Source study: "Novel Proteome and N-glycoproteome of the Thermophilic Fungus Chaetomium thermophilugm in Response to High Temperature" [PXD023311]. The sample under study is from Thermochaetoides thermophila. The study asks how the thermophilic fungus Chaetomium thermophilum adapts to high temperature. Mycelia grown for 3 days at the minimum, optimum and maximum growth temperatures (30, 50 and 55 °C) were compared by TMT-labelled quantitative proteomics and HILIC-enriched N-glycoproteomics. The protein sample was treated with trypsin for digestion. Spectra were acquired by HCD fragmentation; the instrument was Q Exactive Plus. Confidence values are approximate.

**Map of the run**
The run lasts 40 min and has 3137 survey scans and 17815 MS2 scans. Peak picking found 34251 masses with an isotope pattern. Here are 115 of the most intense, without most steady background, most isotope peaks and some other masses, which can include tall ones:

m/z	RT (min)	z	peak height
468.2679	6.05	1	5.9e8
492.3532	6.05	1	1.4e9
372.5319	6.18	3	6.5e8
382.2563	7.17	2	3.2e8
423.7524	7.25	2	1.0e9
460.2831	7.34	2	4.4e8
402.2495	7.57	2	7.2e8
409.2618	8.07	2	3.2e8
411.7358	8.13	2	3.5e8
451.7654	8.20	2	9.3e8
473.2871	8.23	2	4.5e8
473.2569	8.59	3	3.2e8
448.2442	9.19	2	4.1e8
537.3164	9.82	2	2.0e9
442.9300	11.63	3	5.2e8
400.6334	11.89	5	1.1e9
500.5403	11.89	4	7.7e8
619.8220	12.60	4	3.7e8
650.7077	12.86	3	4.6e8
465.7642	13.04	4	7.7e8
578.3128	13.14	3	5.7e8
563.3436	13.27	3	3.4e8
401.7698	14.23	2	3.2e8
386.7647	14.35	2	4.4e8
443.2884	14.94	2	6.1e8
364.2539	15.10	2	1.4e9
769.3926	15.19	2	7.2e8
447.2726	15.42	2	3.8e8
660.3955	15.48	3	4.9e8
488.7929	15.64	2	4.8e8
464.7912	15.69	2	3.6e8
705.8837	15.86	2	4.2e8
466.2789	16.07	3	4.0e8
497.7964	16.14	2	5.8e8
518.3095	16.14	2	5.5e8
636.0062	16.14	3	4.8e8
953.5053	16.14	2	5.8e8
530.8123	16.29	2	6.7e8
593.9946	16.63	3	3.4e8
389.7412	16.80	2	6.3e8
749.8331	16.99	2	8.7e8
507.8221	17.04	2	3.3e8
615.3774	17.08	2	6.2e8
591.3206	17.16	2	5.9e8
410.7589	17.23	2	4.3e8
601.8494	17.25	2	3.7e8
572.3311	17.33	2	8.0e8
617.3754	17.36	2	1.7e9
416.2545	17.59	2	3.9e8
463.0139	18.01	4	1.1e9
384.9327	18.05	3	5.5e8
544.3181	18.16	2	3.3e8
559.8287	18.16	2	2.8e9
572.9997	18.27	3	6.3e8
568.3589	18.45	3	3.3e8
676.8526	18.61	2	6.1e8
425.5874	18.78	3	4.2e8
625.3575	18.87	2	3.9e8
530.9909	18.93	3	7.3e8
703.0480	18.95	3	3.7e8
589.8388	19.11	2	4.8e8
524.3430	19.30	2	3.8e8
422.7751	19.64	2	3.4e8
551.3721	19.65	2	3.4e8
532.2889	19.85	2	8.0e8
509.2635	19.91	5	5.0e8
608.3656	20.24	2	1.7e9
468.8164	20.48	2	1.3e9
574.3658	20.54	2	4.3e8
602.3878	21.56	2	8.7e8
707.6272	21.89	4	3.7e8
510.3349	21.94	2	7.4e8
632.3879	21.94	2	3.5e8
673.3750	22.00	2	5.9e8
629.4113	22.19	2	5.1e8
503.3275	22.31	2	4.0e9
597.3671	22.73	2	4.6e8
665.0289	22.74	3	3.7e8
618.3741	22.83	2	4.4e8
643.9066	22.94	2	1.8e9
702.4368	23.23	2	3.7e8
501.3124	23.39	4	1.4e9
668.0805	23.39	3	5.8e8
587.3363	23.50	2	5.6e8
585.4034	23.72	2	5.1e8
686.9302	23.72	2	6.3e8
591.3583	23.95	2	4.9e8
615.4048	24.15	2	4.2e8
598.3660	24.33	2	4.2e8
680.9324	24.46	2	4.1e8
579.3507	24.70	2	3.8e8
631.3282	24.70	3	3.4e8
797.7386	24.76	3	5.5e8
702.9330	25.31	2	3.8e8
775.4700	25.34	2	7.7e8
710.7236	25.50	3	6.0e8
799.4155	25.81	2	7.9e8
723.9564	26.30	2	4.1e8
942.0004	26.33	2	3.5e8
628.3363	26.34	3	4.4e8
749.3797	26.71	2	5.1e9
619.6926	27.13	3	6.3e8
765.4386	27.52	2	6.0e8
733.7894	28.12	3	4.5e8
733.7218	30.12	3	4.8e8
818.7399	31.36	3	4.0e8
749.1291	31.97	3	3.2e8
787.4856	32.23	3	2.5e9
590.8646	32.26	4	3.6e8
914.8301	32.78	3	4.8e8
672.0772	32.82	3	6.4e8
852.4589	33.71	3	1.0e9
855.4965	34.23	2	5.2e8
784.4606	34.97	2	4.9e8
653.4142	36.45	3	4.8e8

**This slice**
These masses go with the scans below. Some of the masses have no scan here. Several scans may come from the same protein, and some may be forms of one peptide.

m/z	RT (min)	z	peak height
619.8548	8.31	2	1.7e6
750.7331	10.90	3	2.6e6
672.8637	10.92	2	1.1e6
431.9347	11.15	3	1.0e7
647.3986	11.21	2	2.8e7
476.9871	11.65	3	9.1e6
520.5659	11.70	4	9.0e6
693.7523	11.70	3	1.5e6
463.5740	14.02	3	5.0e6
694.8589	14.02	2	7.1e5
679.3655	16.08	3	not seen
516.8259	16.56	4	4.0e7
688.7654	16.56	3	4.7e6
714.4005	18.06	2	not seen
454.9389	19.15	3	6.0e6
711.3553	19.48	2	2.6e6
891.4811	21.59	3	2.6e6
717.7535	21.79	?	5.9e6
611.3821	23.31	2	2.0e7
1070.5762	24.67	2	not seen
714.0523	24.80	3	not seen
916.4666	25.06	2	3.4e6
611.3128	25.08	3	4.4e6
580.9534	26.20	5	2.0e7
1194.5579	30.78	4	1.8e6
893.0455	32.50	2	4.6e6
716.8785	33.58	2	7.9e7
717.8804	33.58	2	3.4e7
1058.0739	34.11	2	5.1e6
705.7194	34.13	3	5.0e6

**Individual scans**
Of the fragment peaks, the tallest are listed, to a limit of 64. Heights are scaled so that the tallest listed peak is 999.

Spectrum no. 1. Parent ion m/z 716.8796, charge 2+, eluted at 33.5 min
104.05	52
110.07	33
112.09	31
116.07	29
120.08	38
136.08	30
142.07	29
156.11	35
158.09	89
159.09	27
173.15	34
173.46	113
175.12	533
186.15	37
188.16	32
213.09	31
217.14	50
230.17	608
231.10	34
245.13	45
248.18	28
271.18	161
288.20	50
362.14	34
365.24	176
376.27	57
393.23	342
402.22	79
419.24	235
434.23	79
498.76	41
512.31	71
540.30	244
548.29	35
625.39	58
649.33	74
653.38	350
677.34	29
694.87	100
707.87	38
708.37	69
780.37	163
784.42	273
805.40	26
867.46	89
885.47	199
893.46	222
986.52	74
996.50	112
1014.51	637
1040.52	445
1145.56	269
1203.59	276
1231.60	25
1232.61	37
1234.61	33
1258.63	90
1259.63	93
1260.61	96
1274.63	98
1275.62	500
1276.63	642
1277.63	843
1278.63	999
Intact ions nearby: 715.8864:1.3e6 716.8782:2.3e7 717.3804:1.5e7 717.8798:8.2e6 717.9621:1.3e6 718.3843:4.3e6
Annotated peaks: y1 175.12, y2 288.20, y3 419.24, y4 548.29, y5 649.33, y6 780.37, y7 893.46, y8 1040.52, b1 393.23, b2 540.30, b3 653.38, b4 784.42, b5 885.47, b6 1014.51, b7 1145.56, y1-NH3 158.09, y2-NH3 271.18, y3-NH3 402.22, b5-H2O 867.46, b6-H2O 996.50, a1 365.24, a2 512.31, a3 625.39, a6 986.52, precursor-H2O++ 707.87, TE-H2O internal 213.09, LM-CO internal 217.14, TE internal 231.10, LM internal 245.13, MTE internal 362.14, imm. M 104.05, imm. R-NH3 112.09, imm. F 120.08, imm. Y 136.08, tag ion 230.17
Suggested sequence: [+229.1629]-YFLMTEMLR (firm)
Protein: Oxidoreductase-like protein (CTHT_0050220, G0SBG8, Chaetomium thermophilum)

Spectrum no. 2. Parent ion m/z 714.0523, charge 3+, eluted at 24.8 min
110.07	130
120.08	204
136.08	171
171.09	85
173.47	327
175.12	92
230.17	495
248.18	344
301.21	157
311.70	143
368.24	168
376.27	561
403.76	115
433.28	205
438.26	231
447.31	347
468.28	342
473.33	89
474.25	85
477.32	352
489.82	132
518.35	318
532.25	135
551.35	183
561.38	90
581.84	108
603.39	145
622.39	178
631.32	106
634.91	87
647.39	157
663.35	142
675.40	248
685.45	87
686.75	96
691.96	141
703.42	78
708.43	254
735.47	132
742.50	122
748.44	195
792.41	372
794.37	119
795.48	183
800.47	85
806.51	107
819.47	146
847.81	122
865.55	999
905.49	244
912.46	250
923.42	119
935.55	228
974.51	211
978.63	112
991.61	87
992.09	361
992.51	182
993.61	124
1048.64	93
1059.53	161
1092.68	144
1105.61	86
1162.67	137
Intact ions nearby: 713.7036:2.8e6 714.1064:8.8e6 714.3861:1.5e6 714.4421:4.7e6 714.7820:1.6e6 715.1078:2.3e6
Annotated peaks: y1 376.27, y2 447.31, y3 518.35, y4 647.39, y5 748.44, y6 819.47, b4 663.35, b5 792.41, b6 905.49, b7 992.51, b8 1105.61, b7-H2O 974.51, imm. Y 136.08, tag ion 230.17
Suggested sequence: [+229.1629]-YVNGELSLSEATEAAK[+229.1629] (firm)
Protein: protein disulfide-isomerase (CTHT_0065740, G0SGB6, Chaetomium thermophilum)

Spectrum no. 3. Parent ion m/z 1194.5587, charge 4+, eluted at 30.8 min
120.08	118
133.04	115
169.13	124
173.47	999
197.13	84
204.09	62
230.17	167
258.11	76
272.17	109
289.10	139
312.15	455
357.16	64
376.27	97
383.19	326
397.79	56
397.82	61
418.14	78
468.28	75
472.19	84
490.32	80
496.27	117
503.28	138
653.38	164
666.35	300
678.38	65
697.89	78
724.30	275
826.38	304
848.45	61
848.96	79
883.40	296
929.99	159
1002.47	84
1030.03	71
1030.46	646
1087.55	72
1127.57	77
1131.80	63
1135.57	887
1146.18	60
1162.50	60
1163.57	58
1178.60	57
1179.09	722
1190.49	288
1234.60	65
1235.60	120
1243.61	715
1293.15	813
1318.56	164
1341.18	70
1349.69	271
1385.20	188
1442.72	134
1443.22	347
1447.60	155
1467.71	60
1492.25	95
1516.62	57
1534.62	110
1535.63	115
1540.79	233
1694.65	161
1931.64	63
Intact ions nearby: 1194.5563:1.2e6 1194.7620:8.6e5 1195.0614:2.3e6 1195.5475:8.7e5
Annotated peaks: y1 376.27, y2 490.32, y3 653.38, y9++ 697.89, y12++ 848.45, y13++ 929.99, y15++ 1030.03, y17++ 1135.57, y18++ 1179.09, y19++ 1243.61, y20++ 1293.15, y21++ 1349.69, y22++ 1385.20, y23++ 1442.72, y24++ 1492.25, y25++ 1540.79, b2 503.28, b3 666.35, b4 826.38, b5 883.40, b6 1030.46, b7 1190.49, b8 1318.56, b9 1447.60, b10 1534.62, b11 1694.65, y19-H2O++ 1234.60, y21-NH3++ 1341.18, b10-H2O 1516.62, a6 1002.47, a7 1162.50, PV-CO internal 169.13, PV internal 197.13, QE internal 258.11, C[+57.0215]Q internal 289.10, PVD internal 312.15, C[+57.0215]PV internal 357.16, PVDA internal 383.19, C[+57.0215]QE internal 418.14, C[+57.0215]PVD internal 472.19, PVDAI internal 496.27, imm. F 120.08, imm. C(cam) 133.04, tag ion 230.17, y23++ isotope 1443.22, b10 isotope 1535.63
Suggested sequence: [+229.1629]-C[+57.0215]IYC[+57.0215]GFC[+57.0215]QESC[+57.0215]PVDAIVESPNAEYATETREELLYNK[+229.1629] at M+1 (firm)
Protein: Oxidoreductase-like protein (CTHT_0050220, G0SBG8, Chaetomium thermophilum)

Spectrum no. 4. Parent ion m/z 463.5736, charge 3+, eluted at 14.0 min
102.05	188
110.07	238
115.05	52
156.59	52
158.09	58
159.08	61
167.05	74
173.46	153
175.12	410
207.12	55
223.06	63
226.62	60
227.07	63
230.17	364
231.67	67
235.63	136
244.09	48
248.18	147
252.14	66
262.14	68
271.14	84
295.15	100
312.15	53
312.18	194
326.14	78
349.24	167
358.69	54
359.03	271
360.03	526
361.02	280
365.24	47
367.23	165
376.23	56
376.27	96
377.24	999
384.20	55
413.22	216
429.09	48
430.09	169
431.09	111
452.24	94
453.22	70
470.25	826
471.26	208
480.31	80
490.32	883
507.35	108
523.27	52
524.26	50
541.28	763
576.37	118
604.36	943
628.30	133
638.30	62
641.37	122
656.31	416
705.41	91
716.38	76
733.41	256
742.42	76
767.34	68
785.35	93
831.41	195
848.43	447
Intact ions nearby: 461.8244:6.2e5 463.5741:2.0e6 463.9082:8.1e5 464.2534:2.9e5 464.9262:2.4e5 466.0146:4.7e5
Annotated peaks: y1 175.12, y2 312.18, y2++ 156.59, y3 413.22, y3++ 207.12, y4 470.25, y4++ 235.63, y5 541.28, y5++ 271.14, y6 656.31, y7 785.35, b1 377.24, b2 490.32, b3 604.36, b4 733.41, b5 848.43, y1-NH3 158.09, y2-NH3 295.15, y4-H2O 452.24, y4-NH3 453.22, y4-H2O++ 226.62, y5-H2O 523.27, y5-NH3 524.26, y5-H2O++ 262.14, y6-H2O 638.30, y7-H2O 767.34, b4-NH3 716.38, b5-NH3 831.41, a1 349.24, a3 576.37, a4 705.41, GT internal 159.08, NE internal 244.09, imm. E 102.05, imm. H 110.07, tag ion 230.17
Suggested sequence: [+229.1629]-FLNEN[+0.9840]AGTHR (firm)
Protein: protein disulfide-isomerase (CTHT_0065740, G0SGB6, Chaetomium thermophilum)

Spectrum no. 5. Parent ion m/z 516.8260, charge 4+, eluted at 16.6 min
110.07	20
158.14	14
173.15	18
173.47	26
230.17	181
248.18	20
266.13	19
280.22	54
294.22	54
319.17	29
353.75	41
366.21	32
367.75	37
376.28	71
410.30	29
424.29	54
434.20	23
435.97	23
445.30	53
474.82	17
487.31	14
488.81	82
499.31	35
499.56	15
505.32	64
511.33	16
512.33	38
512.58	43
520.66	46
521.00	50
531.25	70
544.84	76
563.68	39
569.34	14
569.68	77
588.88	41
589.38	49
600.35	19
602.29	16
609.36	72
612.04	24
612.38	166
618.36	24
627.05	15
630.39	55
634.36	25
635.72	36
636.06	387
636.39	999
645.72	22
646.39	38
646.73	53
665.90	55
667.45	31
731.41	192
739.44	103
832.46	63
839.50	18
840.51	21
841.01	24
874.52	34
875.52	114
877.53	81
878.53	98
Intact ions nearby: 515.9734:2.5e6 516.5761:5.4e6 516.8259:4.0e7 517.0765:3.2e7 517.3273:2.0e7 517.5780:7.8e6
Annotated peaks: y1 376.28, y2 505.32, y3 634.36, y4 731.41, y4++ 366.21, y5++ 544.84, y6++ 609.36, y7++ 665.90, y8++ 739.44, b1++ 294.22, b2++ 367.75, b3++ 424.29, b4++ 488.81, b5++ 667.45, b5+++ 445.30, b7+++ 520.66, b8+++ 563.68, y2-H2O 487.31, y6-H2O++ 600.35, precursor-H2O++++ 512.33, precursor-NH3++++ 512.58, tag ion 230.17, b7+++ isotope 521.00
Suggested sequence: [+229.1629]-K[+229.1629]FLEK[+229.1629]PEEK[+229.1629] (firm)
Protein: protein disulfide-isomerase (CTHT_0065740, G0SGB6, Chaetomium thermophilum)

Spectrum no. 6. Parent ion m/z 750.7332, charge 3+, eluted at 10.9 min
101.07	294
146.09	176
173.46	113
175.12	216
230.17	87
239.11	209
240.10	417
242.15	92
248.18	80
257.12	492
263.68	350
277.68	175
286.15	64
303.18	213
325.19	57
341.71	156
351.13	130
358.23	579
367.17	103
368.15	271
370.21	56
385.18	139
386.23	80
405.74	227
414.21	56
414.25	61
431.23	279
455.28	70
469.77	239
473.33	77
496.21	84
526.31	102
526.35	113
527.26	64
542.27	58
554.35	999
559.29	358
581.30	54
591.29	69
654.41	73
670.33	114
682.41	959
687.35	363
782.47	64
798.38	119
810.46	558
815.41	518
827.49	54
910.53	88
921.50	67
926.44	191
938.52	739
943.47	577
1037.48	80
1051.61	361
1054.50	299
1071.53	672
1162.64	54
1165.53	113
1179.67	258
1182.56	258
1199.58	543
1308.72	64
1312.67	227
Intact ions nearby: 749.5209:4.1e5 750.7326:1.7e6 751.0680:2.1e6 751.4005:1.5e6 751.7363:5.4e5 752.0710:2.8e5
Annotated peaks: y1 175.12, y2 303.18, y3 431.23, y4 559.29, y5 687.35, y6 815.41, y7 943.47, y8 1071.53, y9 1199.58, y10 1312.67, b1 358.23, b2 455.28, b3 554.35, b4 682.41, b5 810.46, b6 938.52, b7 1051.61, b8 1179.67, y2-NH3 286.15, y3-NH3 414.21, y4-NH3 542.27, y5-NH3 670.33, y6-NH3 798.38, y7-NH3 926.44, y8-NH3 1054.50, y9-NH3 1182.56, b6-NH3 921.50, b8-NH3 1162.64, a3 526.35, a4 654.41, a5 782.47, a6 910.53, QL internal 242.15, QQ internal 257.12, PVQ internal 325.19, QQL internal 370.21, QQQ internal 385.18, PVQQQ internal 581.30, imm. Q 101.07, tag ion 230.17
Suggested sequence: [+229.1629]-QPVQQQLQQQQQQQQR (firm)
Protein: Putative phosphoinositide binding protein (CTHT_0036770, G0S7L6, Chaetomium thermophilum)

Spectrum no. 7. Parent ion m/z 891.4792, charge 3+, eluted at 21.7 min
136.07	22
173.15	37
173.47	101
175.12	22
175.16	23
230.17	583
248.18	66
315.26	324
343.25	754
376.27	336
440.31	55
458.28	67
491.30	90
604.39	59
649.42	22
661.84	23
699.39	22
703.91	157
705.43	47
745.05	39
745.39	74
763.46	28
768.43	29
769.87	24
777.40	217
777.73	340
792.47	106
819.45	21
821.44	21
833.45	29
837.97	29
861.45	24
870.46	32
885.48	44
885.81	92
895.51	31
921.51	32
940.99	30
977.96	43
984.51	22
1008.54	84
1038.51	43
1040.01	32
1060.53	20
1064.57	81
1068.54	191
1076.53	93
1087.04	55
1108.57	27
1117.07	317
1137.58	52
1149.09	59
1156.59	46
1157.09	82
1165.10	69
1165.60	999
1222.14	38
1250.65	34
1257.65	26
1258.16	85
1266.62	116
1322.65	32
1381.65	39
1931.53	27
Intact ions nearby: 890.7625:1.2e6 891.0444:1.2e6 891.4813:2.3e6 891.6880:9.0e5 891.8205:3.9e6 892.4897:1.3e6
Annotated peaks: y1 376.27, y2 491.30, y3 604.39, y4 705.43, y5 792.47, y6 921.51, y7 1008.54, y8 1137.58, y9 1266.62, y10 1381.65, y14++ 1068.54, y15++ 1117.07, y15+++ 745.05, y16++ 1165.60, y16+++ 777.40, b1 343.25, b2 440.31, b8++ 703.91, b9++ 768.43, b12++ 940.99, b13++ 984.51, b16++ 1149.09, y15-NH3++ 1108.57, y16-H2O++ 1156.59, y16-NH3++ 1157.09, a1 315.26, precursor-H2O+++ 885.48, precursor-NH3+++ 885.81, PPPK[+229.1629] internal 649.42, PPPK[+229.1629]N internal 763.46, PK[+229.1629]NWD internal 870.46, tag ion 230.17, y15+++ isotope 745.39, y16+++ isotope 777.73
Suggested sequence: [+229.1629]-LPPPK[+229.1629]NWDEESESTIDK[+229.1629] (firm)
Protein: Oxidoreductase-like protein (CTHT_0050220, G0SBG8, Chaetomium thermophilum)

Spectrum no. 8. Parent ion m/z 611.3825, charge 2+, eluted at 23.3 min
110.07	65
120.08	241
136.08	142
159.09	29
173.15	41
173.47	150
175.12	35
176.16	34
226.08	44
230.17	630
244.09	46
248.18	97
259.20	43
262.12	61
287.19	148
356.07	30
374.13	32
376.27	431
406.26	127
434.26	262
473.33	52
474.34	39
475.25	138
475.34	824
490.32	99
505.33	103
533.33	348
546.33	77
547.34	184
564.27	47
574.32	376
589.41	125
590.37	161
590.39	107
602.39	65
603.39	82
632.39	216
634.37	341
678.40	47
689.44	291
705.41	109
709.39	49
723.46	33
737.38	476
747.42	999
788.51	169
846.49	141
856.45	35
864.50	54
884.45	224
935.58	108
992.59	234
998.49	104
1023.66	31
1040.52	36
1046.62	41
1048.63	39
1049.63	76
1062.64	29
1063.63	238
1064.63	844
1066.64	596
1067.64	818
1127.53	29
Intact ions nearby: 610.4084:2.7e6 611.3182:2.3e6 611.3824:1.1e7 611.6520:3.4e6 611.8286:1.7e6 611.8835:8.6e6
Annotated peaks: y1 376.27, y2 475.34, y3 590.37, y4 689.44, y5 788.51, y6 935.58, b1 287.19, b2 434.26, b3 533.33, b4 632.39, b5 747.42, b6 846.49, a1 259.20, a2 406.26, a3 505.33, imm. F 120.08, tag ion 230.17
Suggested sequence: [+229.1629]-GFVVDVK[+229.1629] (firm)
Protein: ER membrane protein complex subunit 7 beta-sandwich domain-containing protein (CTHT_0008590, G0S035, Chaetomium thermophilum)

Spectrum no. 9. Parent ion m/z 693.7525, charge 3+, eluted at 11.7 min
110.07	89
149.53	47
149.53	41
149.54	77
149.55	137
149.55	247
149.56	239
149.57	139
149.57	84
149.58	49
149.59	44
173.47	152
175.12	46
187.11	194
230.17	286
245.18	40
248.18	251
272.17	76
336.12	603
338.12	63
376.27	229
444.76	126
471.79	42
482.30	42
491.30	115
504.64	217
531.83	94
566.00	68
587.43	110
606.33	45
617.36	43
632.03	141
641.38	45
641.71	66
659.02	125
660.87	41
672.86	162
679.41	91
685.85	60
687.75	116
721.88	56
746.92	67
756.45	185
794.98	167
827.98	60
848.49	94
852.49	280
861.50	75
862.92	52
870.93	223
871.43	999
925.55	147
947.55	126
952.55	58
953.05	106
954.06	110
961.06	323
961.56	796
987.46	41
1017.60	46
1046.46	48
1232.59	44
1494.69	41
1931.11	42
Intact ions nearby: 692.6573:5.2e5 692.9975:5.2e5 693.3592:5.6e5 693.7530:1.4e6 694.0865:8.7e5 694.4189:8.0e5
Annotated peaks: y1 376.27, y2 491.30, y3 606.33, y4++ 482.30, y5++ 531.83, y7++ 660.87, y9++ 746.92, b1 587.43, b5 1017.60, b8++ 794.98, b9++ 852.49, precursor-H2O+++ 687.75, tag ion 230.17
Suggested sequence: [+229.1629]-K[+229.1629]TAEEVK[+229.1629]DDK[+229.1629] (good)
Protein: protein disulfide-isomerase (CTHT_0065740, G0SGB6, Chaetomium thermophilum)

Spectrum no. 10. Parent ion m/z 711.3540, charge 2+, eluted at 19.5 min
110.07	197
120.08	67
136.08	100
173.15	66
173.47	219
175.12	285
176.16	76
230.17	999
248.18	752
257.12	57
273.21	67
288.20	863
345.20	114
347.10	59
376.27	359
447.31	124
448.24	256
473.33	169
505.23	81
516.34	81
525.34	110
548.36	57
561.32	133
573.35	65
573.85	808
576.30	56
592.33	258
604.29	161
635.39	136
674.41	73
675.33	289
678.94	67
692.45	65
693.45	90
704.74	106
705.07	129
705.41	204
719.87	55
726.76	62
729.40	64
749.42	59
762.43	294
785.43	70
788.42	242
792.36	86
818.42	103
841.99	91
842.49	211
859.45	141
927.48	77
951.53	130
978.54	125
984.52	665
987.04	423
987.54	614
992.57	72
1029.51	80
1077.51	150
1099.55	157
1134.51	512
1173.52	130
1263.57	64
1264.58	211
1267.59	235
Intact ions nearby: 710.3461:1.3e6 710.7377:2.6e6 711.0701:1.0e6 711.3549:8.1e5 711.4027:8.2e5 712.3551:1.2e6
Annotated peaks: y1 175.12, y2 288.20, y7 818.42, y9 1077.51, b1 345.20, b2 505.23, b3 604.29, b4 675.33, b5 788.42, b6 859.45, b8 1134.51, a3 576.30, AC[+57.0215]D internal 347.10, tag ion 230.17
Suggested sequence: [+229.1629]-N[+0.9840]C[+57.0215]VAIAC[+57.0215]DLR (firm)
Protein: Proteasome subunit beta (CTHT_0054190, G0SBN3, Chaetomium thermophilum)

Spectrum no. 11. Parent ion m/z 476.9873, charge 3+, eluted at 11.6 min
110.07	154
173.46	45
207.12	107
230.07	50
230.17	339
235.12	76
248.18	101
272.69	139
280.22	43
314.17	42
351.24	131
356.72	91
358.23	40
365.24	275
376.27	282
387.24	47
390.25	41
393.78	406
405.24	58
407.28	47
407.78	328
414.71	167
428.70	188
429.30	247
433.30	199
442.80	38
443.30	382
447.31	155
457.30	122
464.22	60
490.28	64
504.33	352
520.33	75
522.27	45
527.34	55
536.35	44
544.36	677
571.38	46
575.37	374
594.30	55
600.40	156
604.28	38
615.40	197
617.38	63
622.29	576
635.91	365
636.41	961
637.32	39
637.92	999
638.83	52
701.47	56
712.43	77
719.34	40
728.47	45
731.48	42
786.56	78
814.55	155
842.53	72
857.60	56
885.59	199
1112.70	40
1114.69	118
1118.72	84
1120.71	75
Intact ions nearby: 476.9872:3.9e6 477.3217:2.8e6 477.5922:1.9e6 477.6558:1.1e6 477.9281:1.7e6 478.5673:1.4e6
Annotated peaks: y1 376.27, y2 447.31, y3 544.36, y3++ 272.69, y4 615.40, y7 842.53, b3 701.47, b3++ 351.24, b4 814.55, b4++ 407.78, b5 885.59, b5++ 443.30, b7++ 527.34, y2-H2O 429.30, a5 857.60, tag ion 230.17
Suggested sequence: [+229.1629]-K[+229.1629]GGLAPAK[+229.1629] (firm)
Protein: protein disulfide-isomerase (CTHT_0065740, G0SGB6, Chaetomium thermophilum)

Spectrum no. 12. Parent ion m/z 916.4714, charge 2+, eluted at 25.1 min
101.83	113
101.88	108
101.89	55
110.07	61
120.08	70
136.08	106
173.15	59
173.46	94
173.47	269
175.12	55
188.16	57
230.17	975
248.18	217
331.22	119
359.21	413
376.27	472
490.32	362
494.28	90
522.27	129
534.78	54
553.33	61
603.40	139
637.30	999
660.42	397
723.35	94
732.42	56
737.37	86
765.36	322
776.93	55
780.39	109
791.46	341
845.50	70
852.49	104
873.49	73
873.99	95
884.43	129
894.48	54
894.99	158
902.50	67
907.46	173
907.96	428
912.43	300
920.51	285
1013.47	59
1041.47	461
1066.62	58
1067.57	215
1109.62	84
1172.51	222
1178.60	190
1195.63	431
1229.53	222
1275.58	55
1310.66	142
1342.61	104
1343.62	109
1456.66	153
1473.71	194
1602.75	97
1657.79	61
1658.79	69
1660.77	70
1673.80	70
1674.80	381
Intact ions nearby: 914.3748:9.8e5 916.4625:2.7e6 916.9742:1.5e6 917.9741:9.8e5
Annotated peaks: y1 376.27, y2 490.32, y3 603.40, y4 660.42, y5 791.46, y6 920.51, y7 1067.57, y8 1195.63, y9 1310.66, y10 1473.71, y10++ 737.37, b1 359.21, b2 522.27, b3 637.30, b4 765.36, b5 912.43, b6 1041.47, b7 1172.51, b8 1229.53, b9 1342.61, b10 1456.66, y6-H2O 902.50, y8-NH3 1178.60, a1 331.22, a2 494.28, a5 884.43, a6 1013.47, precursor-H2O++ 907.46, imm. F 120.08, imm. Y 136.08, tag ion 230.17, b9 isotope 1343.62
Suggested sequence: [+229.1629]-EYDQFEMGLNK[+229.1629] (good)
Protein: mRNA 3'-end-processing protein RNA14 (CTHT_0016880, G0S2D8, Chaetomium thermophilum)

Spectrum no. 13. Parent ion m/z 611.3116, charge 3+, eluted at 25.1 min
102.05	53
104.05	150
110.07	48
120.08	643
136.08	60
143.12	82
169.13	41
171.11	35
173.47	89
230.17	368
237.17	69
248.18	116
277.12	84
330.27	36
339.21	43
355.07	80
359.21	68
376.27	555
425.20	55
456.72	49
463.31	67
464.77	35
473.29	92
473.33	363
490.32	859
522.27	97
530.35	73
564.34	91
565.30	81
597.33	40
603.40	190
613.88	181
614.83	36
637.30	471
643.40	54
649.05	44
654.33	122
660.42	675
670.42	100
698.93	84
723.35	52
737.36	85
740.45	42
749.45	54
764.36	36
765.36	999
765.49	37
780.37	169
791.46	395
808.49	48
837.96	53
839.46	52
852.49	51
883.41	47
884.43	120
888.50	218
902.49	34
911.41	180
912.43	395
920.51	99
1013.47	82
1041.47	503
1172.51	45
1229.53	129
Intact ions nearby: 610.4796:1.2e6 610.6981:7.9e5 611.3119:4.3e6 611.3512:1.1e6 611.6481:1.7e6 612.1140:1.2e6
Same neutral mass as scan 12, at another charge and at about the same time. Recurring here: scan 12's b8, y1, y2, y3, y4, y5, y6 and y10++.
Annotated peaks: y1 376.27, y2 490.32, y3 603.40, y4 660.42, y5 791.46, y6 920.51, y10++ 737.36, b1 359.21, b2 522.27, b3 637.30, b4 765.36, b5 912.43, b6 1041.47, b7 1172.51, b8 1229.53, y2-NH3 473.29, y4-NH3 643.40, y6-H2O 902.49, a5 884.43, a6 1013.47, GL-CO internal 143.12, GL internal 171.11, FE internal 277.12, imm. E 102.05, imm. M 104.05, imm. F 120.08, imm. Y 136.08, tag ion 230.17
Suggested sequence: [+229.1629]-EYDQFEMGLNK[+229.1629] (firm)
Protein: mRNA 3'-end-processing protein RNA14 (CTHT_0016880, G0S2D8, Chaetomium thermophilum)

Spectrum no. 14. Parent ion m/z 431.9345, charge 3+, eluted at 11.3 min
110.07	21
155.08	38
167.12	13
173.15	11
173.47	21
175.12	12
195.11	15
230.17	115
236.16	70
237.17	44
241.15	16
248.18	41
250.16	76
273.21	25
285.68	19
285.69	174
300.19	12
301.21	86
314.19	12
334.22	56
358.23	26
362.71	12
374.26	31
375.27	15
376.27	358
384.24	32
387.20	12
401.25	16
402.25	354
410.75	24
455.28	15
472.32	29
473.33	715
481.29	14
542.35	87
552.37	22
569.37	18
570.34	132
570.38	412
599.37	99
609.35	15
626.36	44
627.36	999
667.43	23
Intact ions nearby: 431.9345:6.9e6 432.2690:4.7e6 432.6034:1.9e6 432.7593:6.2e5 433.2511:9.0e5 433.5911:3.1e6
Annotated peaks: y1 376.27, y2 473.33, y2++ 237.17, y3 570.38, y3++ 285.69, y4 667.43, y4++ 334.22, b1 301.21, b2 402.25, b4 570.34, b5 627.36, y3-H2O 552.37, b2-H2O 384.24, b3-H2O 481.29, b5-H2O 609.35, a1 273.21, a2 374.26, a4 542.35, a5 599.37, GP internal 155.08, PP-CO internal 167.12, PP internal 195.11, tag ion 230.17
Suggested sequence: [+229.1629]-ATPAGPPPK[+229.1629] (firm)
Protein: Oxidoreductase-like protein (CTHT_0050220, G0SBG8, Chaetomium thermophilum)

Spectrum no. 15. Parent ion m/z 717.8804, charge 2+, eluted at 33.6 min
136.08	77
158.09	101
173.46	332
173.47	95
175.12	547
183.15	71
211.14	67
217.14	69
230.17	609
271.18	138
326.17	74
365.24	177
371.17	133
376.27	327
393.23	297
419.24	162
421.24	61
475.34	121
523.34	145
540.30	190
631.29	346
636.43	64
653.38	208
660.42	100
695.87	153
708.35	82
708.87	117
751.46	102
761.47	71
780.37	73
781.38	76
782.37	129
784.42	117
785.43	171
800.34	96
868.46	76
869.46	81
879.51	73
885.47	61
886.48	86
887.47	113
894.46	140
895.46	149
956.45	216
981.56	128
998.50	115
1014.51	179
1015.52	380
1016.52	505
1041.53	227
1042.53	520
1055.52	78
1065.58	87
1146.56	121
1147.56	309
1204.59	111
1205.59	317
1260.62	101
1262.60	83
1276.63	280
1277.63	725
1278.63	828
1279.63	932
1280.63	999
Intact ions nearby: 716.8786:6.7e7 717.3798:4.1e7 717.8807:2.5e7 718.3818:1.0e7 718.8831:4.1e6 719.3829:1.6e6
Annotated peaks: y1 175.12, y3 419.24, y6 780.37, b1 393.23, b2 540.30, b3 653.38, b4 784.42, b5 885.47, b6 1014.51, y1-NH3 158.09, y2-NH3 271.18, a1 365.24, imm. Y 136.08, tag ion 230.17, y6 isotope 781.38, b4 isotope 785.43, b5 isotope 886.48, b5 2nd isotope 887.47, b6 isotope 1015.52, b6 2nd isotope 1016.52
Suggested sequence: [+229.1629]-YFLMTEMLR at M+2 (firm)
Protein: Oxidoreductase-like protein (CTHT_0050220, G0SBG8, Chaetomium thermophilum)

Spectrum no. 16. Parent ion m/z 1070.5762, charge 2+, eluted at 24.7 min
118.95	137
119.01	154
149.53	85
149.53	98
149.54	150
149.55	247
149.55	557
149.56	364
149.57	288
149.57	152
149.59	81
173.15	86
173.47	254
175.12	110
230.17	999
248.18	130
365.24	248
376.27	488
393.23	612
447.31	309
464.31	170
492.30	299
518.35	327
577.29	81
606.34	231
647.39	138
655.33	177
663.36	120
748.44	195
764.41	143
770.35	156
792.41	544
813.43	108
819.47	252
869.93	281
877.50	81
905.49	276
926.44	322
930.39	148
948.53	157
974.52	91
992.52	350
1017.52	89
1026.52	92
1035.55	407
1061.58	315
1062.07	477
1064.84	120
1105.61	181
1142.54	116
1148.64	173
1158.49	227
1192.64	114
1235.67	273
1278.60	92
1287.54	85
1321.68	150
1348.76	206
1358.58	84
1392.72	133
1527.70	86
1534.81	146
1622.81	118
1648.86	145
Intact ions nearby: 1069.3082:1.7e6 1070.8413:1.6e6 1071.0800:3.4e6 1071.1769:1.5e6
Same neutral mass as scan 2, at another charge and at about the same time. Shared peaks include that scan's b7, b8, y1, y2, y3, y4, y5 and y6.
Annotated peaks: y1 376.27, y2 447.31, y3 518.35, y4 647.39, y5 748.44, y6 819.47, y7 948.53, y8 1035.55, y9 1148.64, y10 1235.67, y11 1348.76, y13 1534.81, y14 1648.86, b1 393.23, b2 492.30, b3 606.34, b4 663.36, b5 792.41, b6 905.49, b7 992.52, b8 1105.61, b9 1192.64, b10 1321.68, b11 1392.72, b13 1622.81, b7-H2O 974.52, a1 365.24, a2 464.31, a5 764.41, a6 877.50, precursor-H2O++ 1061.58, precursor-NH3++ 1062.07, tag ion 230.17
Suggested sequence: [+229.1629]-YVNGELSLSEATEAAK[+229.1629] (firm)
Protein: protein disulfide-isomerase (CTHT_0065740, G0SGB6, Chaetomium thermophilum)

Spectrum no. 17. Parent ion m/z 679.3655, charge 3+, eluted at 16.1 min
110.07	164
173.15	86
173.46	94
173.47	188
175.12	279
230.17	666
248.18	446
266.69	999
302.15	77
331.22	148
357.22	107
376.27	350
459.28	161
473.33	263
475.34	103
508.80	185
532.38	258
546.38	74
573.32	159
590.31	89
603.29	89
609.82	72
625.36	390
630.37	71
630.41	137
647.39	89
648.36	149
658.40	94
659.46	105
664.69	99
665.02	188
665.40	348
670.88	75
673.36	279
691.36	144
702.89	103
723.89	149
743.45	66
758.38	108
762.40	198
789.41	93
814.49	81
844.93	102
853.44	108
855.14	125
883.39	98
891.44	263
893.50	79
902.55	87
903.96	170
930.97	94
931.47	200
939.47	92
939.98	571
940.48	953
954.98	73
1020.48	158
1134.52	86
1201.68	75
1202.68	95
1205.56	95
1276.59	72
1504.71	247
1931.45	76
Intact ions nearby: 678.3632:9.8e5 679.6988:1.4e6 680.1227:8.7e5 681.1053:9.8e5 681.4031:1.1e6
Annotated peaks: y1 175.12, y2 532.38, y2++ 266.69, y6 902.55, y7++ 508.80, y8++ 573.32, y10++ 673.36, y11++ 723.89, y12++ 789.41, y13++ 853.44, b1 331.22, b2 459.28, b3 590.31, b4 691.36, b5 762.40, b6 891.44, b7 1020.48, b8 1134.52, b9 1205.56, b10 1276.59, b12 1504.71, y4-NH3 743.45, y5-NH3 814.49, y13-NH3++ 844.93, tag ion 230.17
Suggested sequence: [+229.1629]-TQMTAEENAALDK[+229.1629]R (firm)
Protein: U3 small nucleolar RNA-associated protein 10 (CTHT_0024640, G0S5L1, Chaetomium thermophilum)

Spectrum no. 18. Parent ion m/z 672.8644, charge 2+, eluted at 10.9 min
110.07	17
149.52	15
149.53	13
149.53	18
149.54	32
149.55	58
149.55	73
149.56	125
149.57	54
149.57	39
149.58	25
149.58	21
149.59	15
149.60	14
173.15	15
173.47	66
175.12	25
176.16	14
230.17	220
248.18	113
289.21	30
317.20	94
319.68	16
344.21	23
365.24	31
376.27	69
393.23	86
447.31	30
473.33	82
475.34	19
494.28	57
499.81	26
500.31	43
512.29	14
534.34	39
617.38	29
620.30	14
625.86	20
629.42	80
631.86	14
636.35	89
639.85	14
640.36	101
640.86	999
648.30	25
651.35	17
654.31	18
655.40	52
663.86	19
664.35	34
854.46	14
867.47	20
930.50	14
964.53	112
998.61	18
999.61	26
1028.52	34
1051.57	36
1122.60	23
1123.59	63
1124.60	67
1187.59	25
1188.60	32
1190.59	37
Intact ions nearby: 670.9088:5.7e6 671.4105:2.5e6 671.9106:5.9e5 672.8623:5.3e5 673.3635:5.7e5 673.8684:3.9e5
Annotated peaks: y1 376.27, y2 447.31, y3 534.34, y7 1028.52, b1 317.20, b4 664.35, y4-CH4SO 617.38, y6-CH4SO 867.47, y7-CH4SO 964.53, a1 289.21, a4 636.35, precursor-CH4SO++ 640.86, precursor-H2O++ 663.86, tag ion 230.17
Suggested sequence: [+229.1629]-SPSYM[+15.9949]SAK[+229.1629] (good)
Protein: mRNA 3'-end-processing protein RNA14 (CTHT_0016880, G0S2D8, Chaetomium thermophilum)

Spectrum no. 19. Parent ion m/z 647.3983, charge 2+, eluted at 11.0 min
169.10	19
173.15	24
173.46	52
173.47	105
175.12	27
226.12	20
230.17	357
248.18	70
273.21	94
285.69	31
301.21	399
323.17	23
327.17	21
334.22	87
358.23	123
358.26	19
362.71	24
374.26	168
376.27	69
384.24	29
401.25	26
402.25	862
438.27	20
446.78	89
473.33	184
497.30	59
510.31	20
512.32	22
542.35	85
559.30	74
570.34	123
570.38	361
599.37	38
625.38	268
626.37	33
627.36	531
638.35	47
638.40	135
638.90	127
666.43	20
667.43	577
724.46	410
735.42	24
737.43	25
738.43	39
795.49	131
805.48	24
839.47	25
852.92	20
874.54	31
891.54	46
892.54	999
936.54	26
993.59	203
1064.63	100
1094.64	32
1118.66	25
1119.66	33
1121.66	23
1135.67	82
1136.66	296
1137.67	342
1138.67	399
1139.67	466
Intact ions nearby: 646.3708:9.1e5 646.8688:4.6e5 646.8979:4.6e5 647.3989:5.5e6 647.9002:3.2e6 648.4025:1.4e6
Same neutral mass as scan 14, at another charge and at about the same time. The peaks in common include scan 14's b2, b4, b5, y1, y2, y3, y4 and y4++.
Annotated peaks: y1 376.27, y2 473.33, y3 570.38, y4 667.43, y4++ 334.22, y5 724.46, y6 795.49, y7 892.54, y7++ 446.78, y8 993.59, y8++ 497.30, b1 301.21, b2 402.25, b4 570.34, b5 627.36, y1-H2O 358.26, b2-H2O 384.24, a1 273.21, a2 374.26, a4 542.35, a5 599.37, PA internal 169.10, PAG internal 226.12, PAGP internal 323.17, TPAG internal 327.17, tag ion 230.17
Suggested sequence: [+229.1629]-ATPAGPPPK[+229.1629] (firm)
Protein: Oxidoreductase-like protein (CTHT_0050220, G0SBG8, Chaetomium thermophilum)

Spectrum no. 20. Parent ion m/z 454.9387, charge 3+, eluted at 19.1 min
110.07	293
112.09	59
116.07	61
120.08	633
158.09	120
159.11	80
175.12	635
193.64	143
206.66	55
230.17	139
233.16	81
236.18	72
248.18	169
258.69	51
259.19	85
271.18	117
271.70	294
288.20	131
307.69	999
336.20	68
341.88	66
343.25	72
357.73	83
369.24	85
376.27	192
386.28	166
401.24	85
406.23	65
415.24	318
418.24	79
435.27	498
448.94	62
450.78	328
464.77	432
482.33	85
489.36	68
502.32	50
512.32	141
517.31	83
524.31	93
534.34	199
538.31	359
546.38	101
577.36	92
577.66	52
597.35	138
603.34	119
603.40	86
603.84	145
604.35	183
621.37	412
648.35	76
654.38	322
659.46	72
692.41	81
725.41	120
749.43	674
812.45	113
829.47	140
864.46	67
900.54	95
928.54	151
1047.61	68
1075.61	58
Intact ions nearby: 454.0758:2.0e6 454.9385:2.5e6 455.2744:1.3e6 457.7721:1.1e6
Annotated peaks: y1 175.12, y2 288.20, y3 435.27, y4 534.34, y5 621.37, y6 692.41, y7 749.43, y8 864.46, b1++ 193.64, b3++ 307.69, b4++ 336.20, b6 829.47, b6++ 415.24, b7 928.54, b7++ 464.77, b8 1075.61, b8++ 538.31, y1-NH3 158.09, y2-NH3 271.18, y3-NH3 418.24, y4-NH3 517.31, y5-NH3 604.35, b2-NH3 482.33, b3-NH3 597.35, b4-NH3 654.38, b5-NH3 725.41, b6-NH3 812.45, b6-H2O++ 406.23, a7 900.54, a8 1047.61, precursor-H2O+++ 448.94, imm. R-NH3 112.09, imm. F 120.08, tag ion 230.17
Suggested sequence: [+229.1629]-RLDGASVFIR (firm)
Protein: Probable vacuolar protein sorting-associated protein 16 homolog (CTHT_0026760, G0S6M7, Chaetomium thermophilum)

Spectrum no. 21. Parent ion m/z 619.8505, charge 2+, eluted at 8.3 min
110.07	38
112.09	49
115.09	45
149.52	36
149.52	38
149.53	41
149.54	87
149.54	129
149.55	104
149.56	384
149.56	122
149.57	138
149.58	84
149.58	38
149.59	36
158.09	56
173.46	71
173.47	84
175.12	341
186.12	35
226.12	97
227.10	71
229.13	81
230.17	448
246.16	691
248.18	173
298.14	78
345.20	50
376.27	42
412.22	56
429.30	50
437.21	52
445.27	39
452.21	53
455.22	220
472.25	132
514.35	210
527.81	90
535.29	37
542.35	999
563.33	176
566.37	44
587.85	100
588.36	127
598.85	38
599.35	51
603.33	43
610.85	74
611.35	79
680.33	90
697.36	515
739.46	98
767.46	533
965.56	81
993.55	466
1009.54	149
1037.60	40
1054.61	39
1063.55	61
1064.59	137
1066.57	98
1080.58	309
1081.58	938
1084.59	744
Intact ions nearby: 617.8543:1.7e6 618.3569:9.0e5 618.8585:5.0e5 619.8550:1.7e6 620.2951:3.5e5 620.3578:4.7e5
Annotated peaks: y1 175.12, y2 246.16, y4 472.25, y6 697.36, y7 1054.61, y7++ 527.81, y8++ 563.33, b3 542.35, b5 767.46, b7 993.55, b8 1064.59, y1-NH3 158.09, y2-NH3 229.13, y4-NH3 455.22, y6-NH3 680.33, y7-NH3 1037.60, a3 514.35, a5 739.46, a7 965.56, precursor-H2O++ 610.85, precursor-NH3++ 611.35, PQ internal 226.12, PE internal 227.10, PEA internal 298.14, AK[+229.1629] internal 429.30, PQPE internal 452.21, imm. R-NH3 112.09, tag ion 230.17
Suggested sequence: [+42.0106]-AAK[+229.1629]PQPEAR (good)
Protein: Oxidoreductase-like protein (CTHT_0050220, G0SBG8, Chaetomium thermophilum)

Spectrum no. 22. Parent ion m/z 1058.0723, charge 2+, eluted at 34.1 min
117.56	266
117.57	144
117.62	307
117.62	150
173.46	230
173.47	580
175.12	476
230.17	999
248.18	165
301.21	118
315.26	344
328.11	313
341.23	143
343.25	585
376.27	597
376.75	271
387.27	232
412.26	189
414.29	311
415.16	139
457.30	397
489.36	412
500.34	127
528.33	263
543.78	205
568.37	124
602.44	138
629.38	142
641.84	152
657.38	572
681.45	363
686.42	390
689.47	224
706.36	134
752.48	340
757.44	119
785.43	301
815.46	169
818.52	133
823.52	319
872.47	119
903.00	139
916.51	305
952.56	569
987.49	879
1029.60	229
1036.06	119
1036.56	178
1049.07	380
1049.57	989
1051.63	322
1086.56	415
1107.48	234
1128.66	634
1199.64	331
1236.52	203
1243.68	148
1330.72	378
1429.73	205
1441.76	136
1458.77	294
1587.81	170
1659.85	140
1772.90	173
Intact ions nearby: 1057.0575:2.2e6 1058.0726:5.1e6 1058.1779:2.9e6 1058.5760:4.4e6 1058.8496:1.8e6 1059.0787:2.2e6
Annotated peaks: y1 175.12, y3 387.27, y6 686.42, y7 815.46, y8 916.51, y9 1029.60, y10 1128.66, y11 1243.68, y12 1330.72, y13 1458.77, y14 1587.81, y16 1772.90, b1 343.25, b2 457.30, b3 528.33, b4 657.38, b5 785.43, b6 872.47, b7 987.49, b8 1086.56, b9 1199.64, b11 1429.73, y13-NH3 1441.76, a1 315.26, a3 500.34, a4 629.38, a5 757.44, precursor-H2O++ 1049.07, precursor-NH3++ 1049.57, tag ion 230.17
Suggested sequence: [+229.1629]-LNAEQSDVITEAVEVLR (firm)
Protein: U3 small nucleolar RNA-associated protein 10 (CTHT_0024640, G0S5L1, Chaetomium thermophilum)

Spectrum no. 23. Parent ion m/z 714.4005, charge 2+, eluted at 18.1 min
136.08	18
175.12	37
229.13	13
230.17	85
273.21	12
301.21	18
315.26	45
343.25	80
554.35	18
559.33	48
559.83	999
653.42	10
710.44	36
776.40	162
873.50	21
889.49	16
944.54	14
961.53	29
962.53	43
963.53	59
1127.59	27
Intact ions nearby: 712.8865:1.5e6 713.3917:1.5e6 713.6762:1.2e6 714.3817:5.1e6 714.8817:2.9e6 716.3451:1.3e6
Annotated peaks: y1 175.12, y10 1127.59, b1 301.21, y2-NH3 229.13, a1 273.21, tag ion 230.17
Suggested sequence: [+229.1629]-APFVVNNPNAR (tentative)
Protein: Carbamoyl phosphate synthase arginine-specific small chain (CTHT_0034460, G0S6C8, Chaetomium thermophilum), if the peptide is right

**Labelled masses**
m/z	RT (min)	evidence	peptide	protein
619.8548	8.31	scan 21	[+42.0106]-AAK[+229.1629]PQPEAR	Oxidoreductase-like protein (G0SBG8)
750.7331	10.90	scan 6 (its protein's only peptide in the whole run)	[+229.1629]-QPVQQQLQQQQQQQQR	Putative phosphoinositide binding protein (G0S7L6) (rests on one peptide)
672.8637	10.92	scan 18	[+229.1629]-SPSYM[+15.9949]SAK[+229.1629]	mRNA 3'-end-processing protein RNA14 (G0S2D8)
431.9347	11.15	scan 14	[+229.1629]-ATPAGPPPK[+229.1629]	Oxidoreductase-like protein (G0SBG8)
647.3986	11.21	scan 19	[+229.1629]-ATPAGPPPK[+229.1629]	Oxidoreductase-like protein (G0SBG8)
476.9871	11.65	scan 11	[+229.1629]-K[+229.1629]GGLAPAK[+229.1629]	protein disulfide-isomerase (G0SGB6)
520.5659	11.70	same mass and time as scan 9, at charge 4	[+229.1629]-K[+229.1629]TAEEVK[+229.1629]DDK[+229.1629]	protein disulfide-isomerase (G0SGB6)
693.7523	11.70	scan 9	[+229.1629]-K[+229.1629]TAEEVK[+229.1629]DDK[+229.1629]	protein disulfide-isomerase (G0SGB6)
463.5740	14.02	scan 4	[+229.1629]-FLNEN[+0.9840]AGTHR	protein disulfide-isomerase (G0SGB6)
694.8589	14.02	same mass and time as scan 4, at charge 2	[+229.1629]-FLNEN[+0.9840]AGTHR	protein disulfide-isomerase (G0SGB6)
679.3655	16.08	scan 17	[+229.1629]-TQMTAEENAALDK[+229.1629]R	U3 small nucleolar RNA-associated protein 10 (G0S5L1)
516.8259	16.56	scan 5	[+229.1629]-K[+229.1629]FLEK[+229.1629]PEEK[+229.1629]	protein disulfide-isomerase (G0SGB6)
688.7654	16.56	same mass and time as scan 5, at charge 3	[+229.1629]-K[+229.1629]FLEK[+229.1629]PEEK[+229.1629]	protein disulfide-isomerase (G0SGB6)
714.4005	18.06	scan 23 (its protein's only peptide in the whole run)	[+229.1629]-APFVVNNPNAR (uncertain)	Carbamoyl phosphate synthase arginine-specific small chain (G0S6C8), if the peptide is right (rests on one peptide)
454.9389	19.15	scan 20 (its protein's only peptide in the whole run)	[+229.1629]-RLDGASVFIR	Probable vacuolar protein sorting-associated protein 16 homolog (G0S6M7) (rests on one peptide)
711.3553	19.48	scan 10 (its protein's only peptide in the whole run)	[+229.1629]-N[+0.9840]C[+57.0215]VAIAC[+57.0215]DLR	Proteasome subunit beta (G0SBN3) (rests on one peptide)
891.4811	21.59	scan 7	[+229.1629]-LPPPK[+229.1629]NWDEESESTIDK[+229.1629]	Oxidoreductase-like protein (G0SBG8)
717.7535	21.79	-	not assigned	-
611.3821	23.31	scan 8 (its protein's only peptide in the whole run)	[+229.1629]-GFVVDVK[+229.1629]	ER membrane protein complex subunit 7 beta-sandwich domain-containing protein (G0S035) (rests on one peptide)
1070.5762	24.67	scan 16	[+229.1629]-YVNGELSLSEATEAAK[+229.1629]	protein disulfide-isomerase (G0SGB6)
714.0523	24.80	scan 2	[+229.1629]-YVNGELSLSEATEAAK[+229.1629]	protein disulfide-isomerase (G0SGB6)
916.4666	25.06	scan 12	[+229.1629]-EYDQFEMGLNK[+229.1629]	mRNA 3'-end-processing protein RNA14 (G0S2D8)
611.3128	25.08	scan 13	[+229.1629]-EYDQFEMGLNK[+229.1629]	mRNA 3'-end-processing protein RNA14 (G0S2D8)
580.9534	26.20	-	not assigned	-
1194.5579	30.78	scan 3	[+229.1629]-C[+57.0215]IYC[+57.0215]GFC[+57.0215]QESC[+57.0215]PVDAIVESPNAEYATETREELLYNK[+229.1629] at M+1	Oxidoreductase-like protein (G0SBG8)
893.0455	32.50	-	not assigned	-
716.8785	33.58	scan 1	[+229.1629]-YFLMTEMLR	Oxidoreductase-like protein (G0SBG8)
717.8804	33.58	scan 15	[+229.1629]-YFLMTEMLR at M+2	Oxidoreductase-like protein (G0SBG8)
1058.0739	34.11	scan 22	[+229.1629]-LNAEQSDVITEAVEVLR	U3 small nucleolar RNA-associated protein 10 (G0S5L1)
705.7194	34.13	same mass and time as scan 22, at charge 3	[+229.1629]-LNAEQSDVITEAVEVLR	U3 small nucleolar RNA-associated protein 10 (G0S5L1)

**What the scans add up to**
- Scans 1, 3, 7, 14, 15, 19 and 21: 5 peptides of Oxidoreductase-like protein (CTHT_0050220, G0SBG8, Chaetomium thermophilum). These scans cover residues 2-10, 699-707, 711-727, 731-739 and 823-858 of its 883 residues.
- Scans 2, 4, 5, 9, 11 and 16: 5 peptides of protein disulfide-isomerase (CTHT_0065740, G0SGB6, Chaetomium thermophilum). These scans cover residues 245-254, 277-302, 337-344 and 357-365 of its 372 residues.
- Scans 12, 13 and 18: 2 peptides of mRNA 3'-end-processing protein RNA14 (CTHT_0016880, G0S2D8, Chaetomium thermophilum). These scans cover residues 339-349 and 360-367 of its 1112 residues.
- Scans 17 and 22: 2 peptides of U3 small nucleolar RNA-associated protein 10 (CTHT_0024640, G0S5L1, Chaetomium thermophilum). These scans cover residues 84-97 and 841-857 of its 1802 residues.